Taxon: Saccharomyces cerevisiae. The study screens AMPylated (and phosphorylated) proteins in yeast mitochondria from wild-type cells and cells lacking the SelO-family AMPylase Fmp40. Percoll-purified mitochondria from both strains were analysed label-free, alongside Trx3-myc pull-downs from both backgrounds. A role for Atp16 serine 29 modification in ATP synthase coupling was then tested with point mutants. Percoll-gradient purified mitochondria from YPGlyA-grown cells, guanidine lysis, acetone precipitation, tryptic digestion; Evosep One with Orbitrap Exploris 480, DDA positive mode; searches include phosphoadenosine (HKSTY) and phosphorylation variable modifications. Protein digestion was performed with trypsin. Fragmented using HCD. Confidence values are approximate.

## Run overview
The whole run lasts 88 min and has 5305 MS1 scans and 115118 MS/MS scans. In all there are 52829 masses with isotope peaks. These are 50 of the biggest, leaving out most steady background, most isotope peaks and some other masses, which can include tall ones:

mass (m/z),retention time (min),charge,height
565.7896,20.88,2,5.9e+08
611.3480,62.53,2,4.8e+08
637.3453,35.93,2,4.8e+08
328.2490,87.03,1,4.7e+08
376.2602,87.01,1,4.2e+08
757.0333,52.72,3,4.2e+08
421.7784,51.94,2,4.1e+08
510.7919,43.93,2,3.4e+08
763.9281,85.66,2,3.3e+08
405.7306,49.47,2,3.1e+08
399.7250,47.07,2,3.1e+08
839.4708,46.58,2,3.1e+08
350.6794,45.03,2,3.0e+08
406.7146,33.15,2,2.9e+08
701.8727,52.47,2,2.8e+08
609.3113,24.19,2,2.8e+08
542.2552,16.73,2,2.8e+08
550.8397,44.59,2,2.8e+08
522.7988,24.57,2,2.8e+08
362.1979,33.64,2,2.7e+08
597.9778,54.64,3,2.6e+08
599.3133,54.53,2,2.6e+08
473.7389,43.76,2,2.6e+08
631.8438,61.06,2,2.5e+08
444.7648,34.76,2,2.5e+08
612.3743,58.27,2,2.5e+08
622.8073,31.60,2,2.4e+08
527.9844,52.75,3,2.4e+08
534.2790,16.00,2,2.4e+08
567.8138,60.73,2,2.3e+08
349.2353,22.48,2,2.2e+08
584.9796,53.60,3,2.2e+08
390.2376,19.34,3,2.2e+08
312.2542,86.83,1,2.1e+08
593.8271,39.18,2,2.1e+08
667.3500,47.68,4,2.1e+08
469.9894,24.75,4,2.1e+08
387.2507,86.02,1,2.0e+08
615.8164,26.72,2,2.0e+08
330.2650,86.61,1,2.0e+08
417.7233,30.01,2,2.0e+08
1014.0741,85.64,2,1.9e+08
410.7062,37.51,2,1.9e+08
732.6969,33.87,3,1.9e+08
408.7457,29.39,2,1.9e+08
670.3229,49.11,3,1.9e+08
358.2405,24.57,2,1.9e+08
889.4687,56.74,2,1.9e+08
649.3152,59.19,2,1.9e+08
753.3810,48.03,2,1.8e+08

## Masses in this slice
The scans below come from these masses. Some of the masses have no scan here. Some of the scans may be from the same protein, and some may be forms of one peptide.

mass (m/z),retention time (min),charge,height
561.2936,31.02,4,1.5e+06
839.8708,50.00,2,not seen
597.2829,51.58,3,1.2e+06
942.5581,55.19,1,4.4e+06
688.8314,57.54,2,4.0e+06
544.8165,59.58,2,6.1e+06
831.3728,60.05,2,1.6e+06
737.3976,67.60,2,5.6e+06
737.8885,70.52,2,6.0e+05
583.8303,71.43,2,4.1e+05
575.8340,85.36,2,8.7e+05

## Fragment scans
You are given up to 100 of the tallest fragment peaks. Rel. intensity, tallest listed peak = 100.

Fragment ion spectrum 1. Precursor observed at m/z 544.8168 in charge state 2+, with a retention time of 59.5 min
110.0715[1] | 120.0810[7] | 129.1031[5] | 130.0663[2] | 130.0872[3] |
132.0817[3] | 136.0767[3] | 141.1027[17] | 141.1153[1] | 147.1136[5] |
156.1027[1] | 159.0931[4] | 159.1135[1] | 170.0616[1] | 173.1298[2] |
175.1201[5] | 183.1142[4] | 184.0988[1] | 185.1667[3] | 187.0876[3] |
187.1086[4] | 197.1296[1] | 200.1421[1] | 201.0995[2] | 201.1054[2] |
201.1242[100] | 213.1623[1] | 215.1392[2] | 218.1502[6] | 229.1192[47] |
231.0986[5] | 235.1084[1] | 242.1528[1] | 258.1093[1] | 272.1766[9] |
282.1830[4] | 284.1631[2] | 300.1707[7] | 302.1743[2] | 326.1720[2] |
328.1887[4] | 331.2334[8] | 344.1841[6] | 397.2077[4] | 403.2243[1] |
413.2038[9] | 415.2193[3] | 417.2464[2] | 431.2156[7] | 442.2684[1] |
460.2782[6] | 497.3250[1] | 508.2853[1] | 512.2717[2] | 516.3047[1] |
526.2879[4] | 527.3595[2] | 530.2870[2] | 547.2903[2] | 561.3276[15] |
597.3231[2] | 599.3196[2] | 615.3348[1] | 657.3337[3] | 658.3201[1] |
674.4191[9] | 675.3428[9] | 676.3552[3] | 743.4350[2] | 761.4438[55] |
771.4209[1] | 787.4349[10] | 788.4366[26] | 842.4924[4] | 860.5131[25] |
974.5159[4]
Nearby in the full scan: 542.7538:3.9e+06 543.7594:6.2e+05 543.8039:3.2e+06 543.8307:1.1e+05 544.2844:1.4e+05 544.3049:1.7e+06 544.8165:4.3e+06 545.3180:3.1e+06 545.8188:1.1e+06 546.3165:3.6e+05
Fragment matches:
y(1)-H2O: 129.1031
y(1)-NH3: 130.0872
y(1): 147.1136
int(VS-CO): 159.1135
int(LV-CO): 185.1667
int(VS): 187.1086
int(IT-H2O): 197.1296
y(2)-H2O: 200.1421
a(2): 201.1242
int(LV): 213.1623
int(IT): 215.1392
y(2): 218.1502
b(2): 229.1192
int(TE): 231.0986
int(SIT-H2O): 284.1631
int(SIT): 302.1743
int(ITE-H2O): 326.1720
b(3): 328.1887
y(3): 331.2334
int(ITE): 344.1841
b(4)-H2O: 397.2077
b(4): 415.2193
int(SITE): 431.2156
y(4)-H2O: 442.2684
y(4): 460.2782
y(5): 561.3276
y(7)-H2O: 743.4350
y(7): 761.4438
y(8): 860.5131
Top hit: DLVSITELAK, firm, 99%
Protein: Kynurenine 3-monooxygenase (BNA4, P38169)

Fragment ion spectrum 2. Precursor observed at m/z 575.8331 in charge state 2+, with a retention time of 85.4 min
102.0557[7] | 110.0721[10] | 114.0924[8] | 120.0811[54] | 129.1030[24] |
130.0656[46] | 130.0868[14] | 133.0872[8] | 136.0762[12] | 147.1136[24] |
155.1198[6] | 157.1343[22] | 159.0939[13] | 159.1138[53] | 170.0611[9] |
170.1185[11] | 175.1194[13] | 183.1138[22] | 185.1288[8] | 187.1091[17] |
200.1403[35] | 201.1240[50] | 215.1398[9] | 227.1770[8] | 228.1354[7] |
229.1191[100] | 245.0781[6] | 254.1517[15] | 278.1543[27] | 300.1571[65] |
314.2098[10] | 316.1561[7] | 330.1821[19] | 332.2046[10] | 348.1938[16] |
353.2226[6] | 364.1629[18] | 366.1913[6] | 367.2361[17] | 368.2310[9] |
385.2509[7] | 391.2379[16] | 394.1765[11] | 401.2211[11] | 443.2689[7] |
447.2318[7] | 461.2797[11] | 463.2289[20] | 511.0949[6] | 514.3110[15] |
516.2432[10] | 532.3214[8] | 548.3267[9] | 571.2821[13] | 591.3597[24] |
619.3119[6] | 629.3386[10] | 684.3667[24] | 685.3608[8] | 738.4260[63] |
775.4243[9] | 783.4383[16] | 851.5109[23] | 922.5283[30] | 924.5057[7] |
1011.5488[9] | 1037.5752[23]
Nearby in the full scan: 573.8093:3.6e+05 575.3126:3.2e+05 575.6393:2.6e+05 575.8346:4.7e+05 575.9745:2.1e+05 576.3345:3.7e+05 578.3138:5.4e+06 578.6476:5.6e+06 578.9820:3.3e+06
Fragment matches:
Imm-F: 120.0811
y(1)-H2O: 129.1030
y(1)-NH3: 130.0868
y(1): 147.1136
int(AL-CO): 157.1343
int(AL): 185.1288
a(2): 201.1240
int(II): 227.1770
b(2): 229.1191
y(2): 278.1543
b(3): 300.1571
int(SII): 314.2098
int(LFS-H2O): 330.1821
int(LFS): 348.1938
y(3): 391.2379
int(LFSI): 461.2797
y(5): 591.3597
b(6)-H2O: 629.3386
y(6): 738.4260
y(7): 851.5109
y(9): 1037.5752
Top hit: LDALFSIIMK, firm, 99%
Protein: Kynurenine 3-monooxygenase (BNA4, P38169)

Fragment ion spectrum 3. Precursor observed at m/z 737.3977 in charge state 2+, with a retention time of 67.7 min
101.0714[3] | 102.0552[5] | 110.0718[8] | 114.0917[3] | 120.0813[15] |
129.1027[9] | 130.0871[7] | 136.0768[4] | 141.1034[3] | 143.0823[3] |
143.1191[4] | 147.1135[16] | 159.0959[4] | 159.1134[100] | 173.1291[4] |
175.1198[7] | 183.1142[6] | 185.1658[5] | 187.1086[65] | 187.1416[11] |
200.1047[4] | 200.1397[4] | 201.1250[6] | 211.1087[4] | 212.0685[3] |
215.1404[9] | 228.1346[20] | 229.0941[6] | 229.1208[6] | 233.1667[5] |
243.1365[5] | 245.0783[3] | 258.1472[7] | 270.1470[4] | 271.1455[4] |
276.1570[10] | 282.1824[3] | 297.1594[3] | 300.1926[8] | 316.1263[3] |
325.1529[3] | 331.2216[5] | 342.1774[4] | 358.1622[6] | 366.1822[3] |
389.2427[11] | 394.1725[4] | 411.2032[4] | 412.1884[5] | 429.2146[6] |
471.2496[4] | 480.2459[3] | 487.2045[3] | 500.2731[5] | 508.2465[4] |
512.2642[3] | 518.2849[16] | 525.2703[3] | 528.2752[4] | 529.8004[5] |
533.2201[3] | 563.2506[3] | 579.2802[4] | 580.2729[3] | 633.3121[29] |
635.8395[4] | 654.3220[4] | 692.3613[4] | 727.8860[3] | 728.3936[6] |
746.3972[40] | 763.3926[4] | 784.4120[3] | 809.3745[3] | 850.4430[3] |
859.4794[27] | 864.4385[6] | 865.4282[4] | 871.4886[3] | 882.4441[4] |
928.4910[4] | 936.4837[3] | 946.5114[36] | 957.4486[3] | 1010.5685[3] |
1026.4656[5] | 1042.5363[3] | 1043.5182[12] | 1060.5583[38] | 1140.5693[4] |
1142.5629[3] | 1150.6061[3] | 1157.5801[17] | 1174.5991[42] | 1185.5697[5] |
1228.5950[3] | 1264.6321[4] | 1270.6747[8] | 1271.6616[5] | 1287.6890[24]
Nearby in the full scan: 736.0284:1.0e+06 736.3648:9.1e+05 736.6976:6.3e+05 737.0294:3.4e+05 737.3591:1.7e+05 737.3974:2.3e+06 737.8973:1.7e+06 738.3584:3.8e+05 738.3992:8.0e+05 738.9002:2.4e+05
Fragment matches:
Imm-E: 102.0552
y(1)-H2O: 129.1027
y(1)-NH3: 130.0871
y(1): 147.1135
a(2): 159.1134
int(SL-CO): 173.1291
int(SL-H2O): 183.1142
b(2): 187.1086
int(LN-CO): 200.1397
int(SL): 201.1250
int(EL-CO): 215.1404
int(LN): 228.1346
int(NN): 229.0941
int(LD): 229.1208
int(EL): 243.1365
int(DE): 245.0783
y(2)-H2O: 258.1472
y(2): 276.1570
b(3)-H2O: 282.1824
b(3): 300.1926
int(NNS): 316.1263
int(LNN): 342.1774
int(LDE): 358.1622
y(3): 389.2427
int(LNNS): 429.2146
int(LLDE): 471.2496
int(DELE): 487.2045
y(4)-H2O: 500.2731
y(4): 518.2849
b(5): 528.2752
y(5): 633.3121
y(11)-NH3^2+: 635.8395
b(7): 728.3936
y(6): 746.3972
y(7): 859.4794
y(8): 946.5114
y(9): 1060.5583
y(10)-NH3: 1157.5801
y(10): 1174.5991
y(11): 1287.6890
Top hit: SVLNNSLLDELEK, firm, 99%
Protein: Kynurenine 3-monooxygenase (BNA4, P38169)

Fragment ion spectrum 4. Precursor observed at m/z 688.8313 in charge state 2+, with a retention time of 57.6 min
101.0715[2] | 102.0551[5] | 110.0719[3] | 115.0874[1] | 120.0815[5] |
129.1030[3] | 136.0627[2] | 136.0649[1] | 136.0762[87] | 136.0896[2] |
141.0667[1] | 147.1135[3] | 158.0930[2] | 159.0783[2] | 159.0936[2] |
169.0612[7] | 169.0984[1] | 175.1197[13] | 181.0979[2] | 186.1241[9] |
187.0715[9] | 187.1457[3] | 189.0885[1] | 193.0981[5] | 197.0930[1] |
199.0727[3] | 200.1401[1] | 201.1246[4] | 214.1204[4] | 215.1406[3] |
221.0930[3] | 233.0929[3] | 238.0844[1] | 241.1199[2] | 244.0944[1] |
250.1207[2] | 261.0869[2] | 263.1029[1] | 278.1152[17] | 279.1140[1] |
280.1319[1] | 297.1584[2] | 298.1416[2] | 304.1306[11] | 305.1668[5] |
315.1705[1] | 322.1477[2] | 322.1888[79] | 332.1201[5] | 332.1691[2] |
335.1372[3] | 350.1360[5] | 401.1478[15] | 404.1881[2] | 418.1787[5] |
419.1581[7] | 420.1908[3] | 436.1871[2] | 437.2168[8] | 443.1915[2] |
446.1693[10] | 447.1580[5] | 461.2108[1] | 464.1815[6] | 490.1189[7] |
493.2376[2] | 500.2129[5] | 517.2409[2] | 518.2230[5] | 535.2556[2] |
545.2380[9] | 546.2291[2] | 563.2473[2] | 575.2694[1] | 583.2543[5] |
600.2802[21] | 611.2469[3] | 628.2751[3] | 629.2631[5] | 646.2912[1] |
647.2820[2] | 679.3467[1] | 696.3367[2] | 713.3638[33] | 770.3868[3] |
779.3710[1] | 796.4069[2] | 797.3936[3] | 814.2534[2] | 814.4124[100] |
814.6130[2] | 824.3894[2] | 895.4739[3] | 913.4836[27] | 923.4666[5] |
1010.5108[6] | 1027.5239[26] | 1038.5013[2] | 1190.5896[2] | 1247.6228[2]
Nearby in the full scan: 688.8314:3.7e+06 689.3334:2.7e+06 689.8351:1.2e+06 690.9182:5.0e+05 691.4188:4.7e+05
Fragment matches:
a(1): 102.0551
Imm-F: 120.0815
Imm-Y: 136.0762
y(1)-NH3: 158.0930
a(2): 159.0783
b(2)-H2O: 169.0612
y(1): 175.1197
int(NV-CO): 186.1241
b(2): 187.0715
int(TL-CO): 187.1457
int(GY-CO): 193.0981
int(VT): 201.1246
int(NV): 214.1204
int(TL): 215.1406
int(GY): 221.0930
int(YN-CO): 250.1207
int(DF): 263.1029
int(YN): 278.1152
y(2): 322.1888
int(GYN): 335.1372
b(3): 350.1360
y(3)-NH3: 420.1908
a(4): 436.1871
y(3): 437.2168
b(4)-H2O: 446.1693
b(4)-NH3: 447.1580
b(4): 464.1815
a(5): 535.2556
b(5)-H2O: 545.2380
b(5): 563.2473
y(4)-NH3: 583.2543
y(4): 600.2802
b(6)-H2O: 646.2912
y(5)-NH3: 696.3367
y(5): 713.3638
y(6)-H2O: 796.4069
y(6)-NH3: 797.3936
y(6): 814.4124
y(7)-H2O: 895.4739
y(7): 913.4836
y(8): 1027.5239
y(9): 1190.5896
Top hit: EGYNVTLYDFR, firm, 99%
Protein: Kynurenine 3-monooxygenase (BNA4, P38169)

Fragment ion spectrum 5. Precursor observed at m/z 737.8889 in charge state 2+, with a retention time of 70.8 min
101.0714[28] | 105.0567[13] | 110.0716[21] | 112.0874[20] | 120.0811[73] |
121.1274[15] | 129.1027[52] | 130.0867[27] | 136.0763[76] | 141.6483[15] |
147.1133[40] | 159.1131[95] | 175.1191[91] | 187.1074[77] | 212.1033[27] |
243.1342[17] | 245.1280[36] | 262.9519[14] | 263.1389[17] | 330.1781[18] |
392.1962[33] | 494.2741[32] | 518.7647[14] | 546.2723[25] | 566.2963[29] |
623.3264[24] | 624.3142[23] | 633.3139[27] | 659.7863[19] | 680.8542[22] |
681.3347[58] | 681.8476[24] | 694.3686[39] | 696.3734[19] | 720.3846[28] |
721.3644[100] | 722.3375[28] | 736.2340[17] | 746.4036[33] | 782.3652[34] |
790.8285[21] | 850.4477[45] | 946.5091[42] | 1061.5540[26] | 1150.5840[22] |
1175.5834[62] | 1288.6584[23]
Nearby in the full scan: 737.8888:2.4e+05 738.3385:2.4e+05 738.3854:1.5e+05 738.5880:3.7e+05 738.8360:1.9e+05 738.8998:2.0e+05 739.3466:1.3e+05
Compared with scan 3, the neutral mass is about 0.98 Da heavier. Recurring here: that scan's b(2), y(1), y(5), y(6) and y(8). Shifted by that mass: scan 3's y(9) to 1061.5540, y(10) to 1175.5834, y(11) to 1288.6584.
Fragment matches:
y(1)-H2O: 129.1027
y(1)-NH3: 130.0867
y(1): 147.1133
a(2): 159.1131
b(2): 187.1074
y(5): 633.3139
y(12)^2+: 694.3686
y(6): 746.4036
y(8): 946.5091
y(9): 1061.5540
y(10): 1175.5834
y(11): 1288.6584
Top hit: SVLNN(+0.98)SLLDELEK, good, 90%; alternatively SVLN(+0.98)NSLLDELEK, speculative, 5%
Localization is not certain.
Protein: Kynurenine 3-monooxygenase (BNA4, P38169)

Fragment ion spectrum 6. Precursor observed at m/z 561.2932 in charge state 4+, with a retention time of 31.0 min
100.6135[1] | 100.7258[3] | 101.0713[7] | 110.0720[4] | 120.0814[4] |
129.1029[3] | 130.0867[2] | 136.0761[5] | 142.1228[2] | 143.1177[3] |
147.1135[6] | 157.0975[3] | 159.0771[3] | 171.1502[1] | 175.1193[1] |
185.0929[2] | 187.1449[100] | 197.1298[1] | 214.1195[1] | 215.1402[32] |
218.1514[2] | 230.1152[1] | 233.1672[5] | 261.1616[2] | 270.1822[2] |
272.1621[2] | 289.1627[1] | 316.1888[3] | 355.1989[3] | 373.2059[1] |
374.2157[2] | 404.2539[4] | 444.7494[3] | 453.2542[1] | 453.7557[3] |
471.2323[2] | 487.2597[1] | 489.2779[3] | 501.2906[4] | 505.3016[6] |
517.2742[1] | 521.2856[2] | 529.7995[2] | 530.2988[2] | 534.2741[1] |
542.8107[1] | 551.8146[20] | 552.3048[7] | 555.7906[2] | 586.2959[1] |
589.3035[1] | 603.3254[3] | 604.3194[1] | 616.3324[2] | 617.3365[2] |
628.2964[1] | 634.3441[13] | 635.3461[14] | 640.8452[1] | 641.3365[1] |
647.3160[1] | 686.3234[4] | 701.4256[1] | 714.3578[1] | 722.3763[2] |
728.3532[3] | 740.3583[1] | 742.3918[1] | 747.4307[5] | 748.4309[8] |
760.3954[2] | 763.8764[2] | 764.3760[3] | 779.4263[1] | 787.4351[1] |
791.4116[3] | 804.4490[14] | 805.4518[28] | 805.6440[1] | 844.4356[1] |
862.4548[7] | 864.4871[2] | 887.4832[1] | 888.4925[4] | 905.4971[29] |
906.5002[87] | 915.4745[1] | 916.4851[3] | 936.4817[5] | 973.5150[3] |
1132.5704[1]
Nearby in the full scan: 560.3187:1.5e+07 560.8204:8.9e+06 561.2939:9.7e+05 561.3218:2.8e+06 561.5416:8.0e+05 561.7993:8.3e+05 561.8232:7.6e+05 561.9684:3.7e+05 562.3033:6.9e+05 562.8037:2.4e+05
Fragment matches:
Imm-Q: 101.0713
Imm-H: 110.0720
Imm-Y: 136.0761
y(1): 175.1193
y(2): 289.1627
b(4): 471.2323
y(9)^2+: 487.2597
y(4): 489.2779
y(10)^2+: 555.7906
y(5)-NH3: 586.2959
y(5): 603.3254
y(12)^2+: 640.8452
b(6): 686.3234
y(13)^2+: 722.3763
b(13)^2+: 728.3532
b(14)^2+: 763.8764
b(14)^2+ iso1: 764.3760
y(7): 787.4351
y(8): 916.4851
y(9): 973.5150
b(10): 1132.5704
Top hit: GRQESQLYGLHGEAINSINR, good, 90%
Protein: Kynurenine 3-monooxygenase (BNA4, P38169)

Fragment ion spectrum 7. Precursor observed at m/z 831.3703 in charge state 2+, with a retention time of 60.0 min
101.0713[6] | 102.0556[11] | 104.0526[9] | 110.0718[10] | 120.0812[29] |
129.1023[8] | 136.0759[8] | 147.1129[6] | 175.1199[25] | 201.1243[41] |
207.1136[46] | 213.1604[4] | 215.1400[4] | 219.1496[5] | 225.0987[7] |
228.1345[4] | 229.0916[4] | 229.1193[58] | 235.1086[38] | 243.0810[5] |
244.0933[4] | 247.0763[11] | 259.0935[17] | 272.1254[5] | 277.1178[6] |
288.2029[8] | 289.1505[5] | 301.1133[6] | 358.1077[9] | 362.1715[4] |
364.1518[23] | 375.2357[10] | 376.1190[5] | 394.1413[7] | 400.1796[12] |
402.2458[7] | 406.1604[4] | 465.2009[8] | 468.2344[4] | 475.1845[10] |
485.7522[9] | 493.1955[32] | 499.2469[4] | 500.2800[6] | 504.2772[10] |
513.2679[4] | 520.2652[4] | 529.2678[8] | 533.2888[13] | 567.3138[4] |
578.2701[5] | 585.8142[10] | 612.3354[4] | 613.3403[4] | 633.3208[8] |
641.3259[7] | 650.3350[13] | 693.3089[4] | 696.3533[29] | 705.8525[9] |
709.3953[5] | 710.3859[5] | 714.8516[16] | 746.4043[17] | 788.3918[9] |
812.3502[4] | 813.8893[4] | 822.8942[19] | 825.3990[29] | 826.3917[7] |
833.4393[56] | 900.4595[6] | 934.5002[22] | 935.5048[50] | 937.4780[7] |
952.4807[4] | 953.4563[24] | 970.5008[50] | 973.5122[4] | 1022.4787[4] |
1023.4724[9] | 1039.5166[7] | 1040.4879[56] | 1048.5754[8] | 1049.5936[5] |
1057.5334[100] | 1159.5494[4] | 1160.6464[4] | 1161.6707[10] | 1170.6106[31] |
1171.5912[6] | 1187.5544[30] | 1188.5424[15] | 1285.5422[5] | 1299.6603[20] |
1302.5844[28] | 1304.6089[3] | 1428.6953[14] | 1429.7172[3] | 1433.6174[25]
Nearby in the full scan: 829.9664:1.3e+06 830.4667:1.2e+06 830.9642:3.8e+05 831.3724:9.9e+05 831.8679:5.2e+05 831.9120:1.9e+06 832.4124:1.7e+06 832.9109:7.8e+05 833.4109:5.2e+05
Fragment matches:
Imm-Q: 101.0713
Imm-E: 102.0556
Imm-M: 104.0526
Imm-F: 120.0812
Imm-Y: 136.0759
y(1): 175.1199
a(2): 201.1243
b(2): 229.1193
y(2): 288.2029
int(EMD-H2O): 358.1077
int(EMD): 376.1190
y(3): 402.2458
b(4): 475.1845
y(4): 533.2888
y(5): 696.3533
y(6): 825.3990
y(7): 953.4563
y(8)-H2O: 1022.4787
y(8): 1040.4879
y(9): 1187.5544
y(10): 1302.5844
y(11): 1433.6174
Top hit: VEMDFSQEYMNLR, firm, 99%
Protein: Kynurenine 3-monooxygenase (BNA4, P38169)

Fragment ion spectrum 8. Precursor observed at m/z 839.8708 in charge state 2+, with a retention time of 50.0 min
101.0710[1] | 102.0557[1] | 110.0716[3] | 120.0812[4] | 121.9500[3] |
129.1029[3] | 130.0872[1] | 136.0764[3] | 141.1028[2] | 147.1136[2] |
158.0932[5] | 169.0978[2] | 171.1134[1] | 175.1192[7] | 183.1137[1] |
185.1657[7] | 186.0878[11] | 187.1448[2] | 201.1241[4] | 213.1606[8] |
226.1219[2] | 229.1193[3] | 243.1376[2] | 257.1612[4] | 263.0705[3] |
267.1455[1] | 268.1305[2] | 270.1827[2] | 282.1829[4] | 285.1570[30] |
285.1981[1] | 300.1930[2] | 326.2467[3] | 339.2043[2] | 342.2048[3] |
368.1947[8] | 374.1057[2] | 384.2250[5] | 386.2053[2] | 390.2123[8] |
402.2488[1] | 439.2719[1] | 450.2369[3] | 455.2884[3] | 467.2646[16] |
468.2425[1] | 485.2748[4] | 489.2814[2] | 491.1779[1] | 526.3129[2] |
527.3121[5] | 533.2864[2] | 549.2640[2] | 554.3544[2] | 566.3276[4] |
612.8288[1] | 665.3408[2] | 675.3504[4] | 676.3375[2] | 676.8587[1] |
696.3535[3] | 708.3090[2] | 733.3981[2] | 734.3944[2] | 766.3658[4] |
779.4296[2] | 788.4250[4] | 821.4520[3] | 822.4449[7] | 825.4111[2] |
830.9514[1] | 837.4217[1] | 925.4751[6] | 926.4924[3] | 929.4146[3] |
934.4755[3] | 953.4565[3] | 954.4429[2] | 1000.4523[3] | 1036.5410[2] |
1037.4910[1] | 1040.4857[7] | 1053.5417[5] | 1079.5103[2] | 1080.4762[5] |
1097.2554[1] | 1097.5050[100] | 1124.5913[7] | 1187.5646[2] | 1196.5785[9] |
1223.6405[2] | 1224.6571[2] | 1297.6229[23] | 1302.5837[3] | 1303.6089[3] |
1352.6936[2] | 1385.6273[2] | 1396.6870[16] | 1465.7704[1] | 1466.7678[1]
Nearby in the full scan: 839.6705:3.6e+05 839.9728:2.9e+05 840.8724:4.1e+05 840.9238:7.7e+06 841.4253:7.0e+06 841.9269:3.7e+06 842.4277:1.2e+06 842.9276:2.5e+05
Fragment matches:
Imm-Q: 101.0710
Imm-E: 102.0557
Imm-F: 120.0812
Imm-Y: 136.0764
y(1)-NH3: 158.0932
y(1): 175.1192
a(2): 201.1241
b(2): 229.1193
y(3): 402.2488
b(4): 491.1779
y(4): 533.2864
y(5): 696.3535
y(7): 953.4565
y(8): 1040.4857
y(9): 1187.5646
y(10): 1302.5837
y(11)-CH4SO: 1385.6273
Top hit: VEM(+15.99)DFSQEYMNLR selected as M+1, good, 90%
Protein: Kynurenine 3-monooxygenase (BNA4, P38169)

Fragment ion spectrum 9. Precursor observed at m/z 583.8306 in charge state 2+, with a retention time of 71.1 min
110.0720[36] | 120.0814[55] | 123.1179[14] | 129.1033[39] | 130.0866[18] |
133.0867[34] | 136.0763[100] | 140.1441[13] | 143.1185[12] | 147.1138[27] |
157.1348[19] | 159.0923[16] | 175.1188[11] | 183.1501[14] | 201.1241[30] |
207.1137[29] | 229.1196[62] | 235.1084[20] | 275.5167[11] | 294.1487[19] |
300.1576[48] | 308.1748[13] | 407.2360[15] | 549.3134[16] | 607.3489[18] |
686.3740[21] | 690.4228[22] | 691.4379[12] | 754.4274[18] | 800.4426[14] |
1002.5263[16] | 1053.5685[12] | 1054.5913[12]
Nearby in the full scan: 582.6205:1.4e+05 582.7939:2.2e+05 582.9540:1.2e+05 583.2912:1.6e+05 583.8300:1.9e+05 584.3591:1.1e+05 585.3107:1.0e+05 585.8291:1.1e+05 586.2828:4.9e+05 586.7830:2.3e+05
Compared with scan 2, this peptide measures about 16.00 Da heavier. Shared peaks include that scan's b(2), b(3) and y(1). Shifted by that mass: scan 2's y(2) to 294.1487, y(3) to 407.2360, y(5) to 607.3489, y(6) to 754.4274, y(9) to 1053.5685.
Fragment matches:
Imm-F: 120.0814
y(1)-H2O: 129.1033
y(1)-NH3: 130.0866
y(1): 147.1138
a(2): 201.1241
int(FS-CO): 207.1137
b(2): 229.1196
int(FS): 235.1084
y(2): 294.1487
b(3): 300.1576
y(3): 407.2360
y(5): 607.3489
y(6)-CH4SO: 690.4228
y(6): 754.4274
b(9)-H2O: 1002.5263
y(9): 1053.5685
Top hit: LDALFSIIM(+15.99)K, firm, 99%
Protein: Kynurenine 3-monooxygenase (BNA4, P38169)

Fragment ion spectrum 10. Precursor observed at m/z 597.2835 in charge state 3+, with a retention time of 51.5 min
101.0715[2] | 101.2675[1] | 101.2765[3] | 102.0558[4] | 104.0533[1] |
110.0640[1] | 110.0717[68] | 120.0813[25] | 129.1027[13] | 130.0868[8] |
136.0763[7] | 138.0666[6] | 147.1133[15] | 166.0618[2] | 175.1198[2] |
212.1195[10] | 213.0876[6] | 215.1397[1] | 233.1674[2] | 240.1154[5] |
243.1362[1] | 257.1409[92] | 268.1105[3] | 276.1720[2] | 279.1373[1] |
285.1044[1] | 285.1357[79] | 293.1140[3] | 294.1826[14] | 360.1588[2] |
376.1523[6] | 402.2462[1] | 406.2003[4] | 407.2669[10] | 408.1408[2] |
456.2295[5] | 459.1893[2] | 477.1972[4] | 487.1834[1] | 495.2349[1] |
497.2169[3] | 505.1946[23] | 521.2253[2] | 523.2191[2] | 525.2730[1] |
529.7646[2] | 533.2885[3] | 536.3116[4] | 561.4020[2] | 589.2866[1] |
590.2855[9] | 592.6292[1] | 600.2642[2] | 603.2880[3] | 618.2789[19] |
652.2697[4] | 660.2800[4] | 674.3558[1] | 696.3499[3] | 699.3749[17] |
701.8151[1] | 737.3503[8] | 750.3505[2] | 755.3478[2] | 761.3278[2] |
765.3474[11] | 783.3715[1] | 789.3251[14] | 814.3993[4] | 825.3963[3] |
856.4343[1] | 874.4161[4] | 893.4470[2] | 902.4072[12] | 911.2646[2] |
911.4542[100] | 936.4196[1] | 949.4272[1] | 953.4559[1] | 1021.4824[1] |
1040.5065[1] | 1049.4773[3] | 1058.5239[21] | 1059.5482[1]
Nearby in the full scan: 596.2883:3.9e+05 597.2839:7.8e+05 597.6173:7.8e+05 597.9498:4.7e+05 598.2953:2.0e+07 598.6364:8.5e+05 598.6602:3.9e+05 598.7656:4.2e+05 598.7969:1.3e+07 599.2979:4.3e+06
Compared with scan 7, this peptide measures about 128.10 Da heavier. Shared peaks include scan 7's y(1), y(3), y(4), y(5), y(6) and y(7). Shifted by that mass: that scan's b(4) to 603.2880 (b(5) here).
Fragment matches:
Imm-Q: 101.0715
Imm-E: 102.0558
Imm-M: 104.0533
Imm-F: 120.0813
Imm-Y: 136.0763
y(1): 175.1198
y(3): 402.2462
y(4): 533.2885
b(5): 603.2880
y(5): 696.3499
b(6): 750.3505
y(6): 825.3963
y(7)-NH3: 936.4196
y(7): 953.4559
Top hit: KVEMDFSQEYMNLR, good, 90%
Protein: Kynurenine 3-monooxygenase (BNA4, P38169)

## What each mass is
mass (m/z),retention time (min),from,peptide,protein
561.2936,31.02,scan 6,GRQESQLYGLHGEAINSINR,BNA4
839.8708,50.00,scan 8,VEM(+15.99)DFSQEYMNLR selected as M+1,BNA4
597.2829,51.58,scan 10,KVEMDFSQEYMNLR,BNA4
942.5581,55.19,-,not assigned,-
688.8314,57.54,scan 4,EGYNVTLYDFR,BNA4
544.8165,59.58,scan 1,DLVSITELAK,BNA4
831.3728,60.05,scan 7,VEMDFSQEYMNLR,BNA4
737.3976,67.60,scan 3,SVLNNSLLDELEK,BNA4
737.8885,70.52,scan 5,SVLNN(+0.98)SLLDELEK (site uncertain),BNA4
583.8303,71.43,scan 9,LDALFSIIM(+15.99)K,BNA4
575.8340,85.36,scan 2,LDALFSIIMK,BNA4

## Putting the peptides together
- Scans 1, 2, 3, 4, 5, 6, 7, 8, 9 and 10: 7 peptides of Kynurenine 3-monooxygenase (BNA4, P38169). These scans cover residues 24-34, 90-122, 181-194, 362-371 and 392-401 of its 460 residues.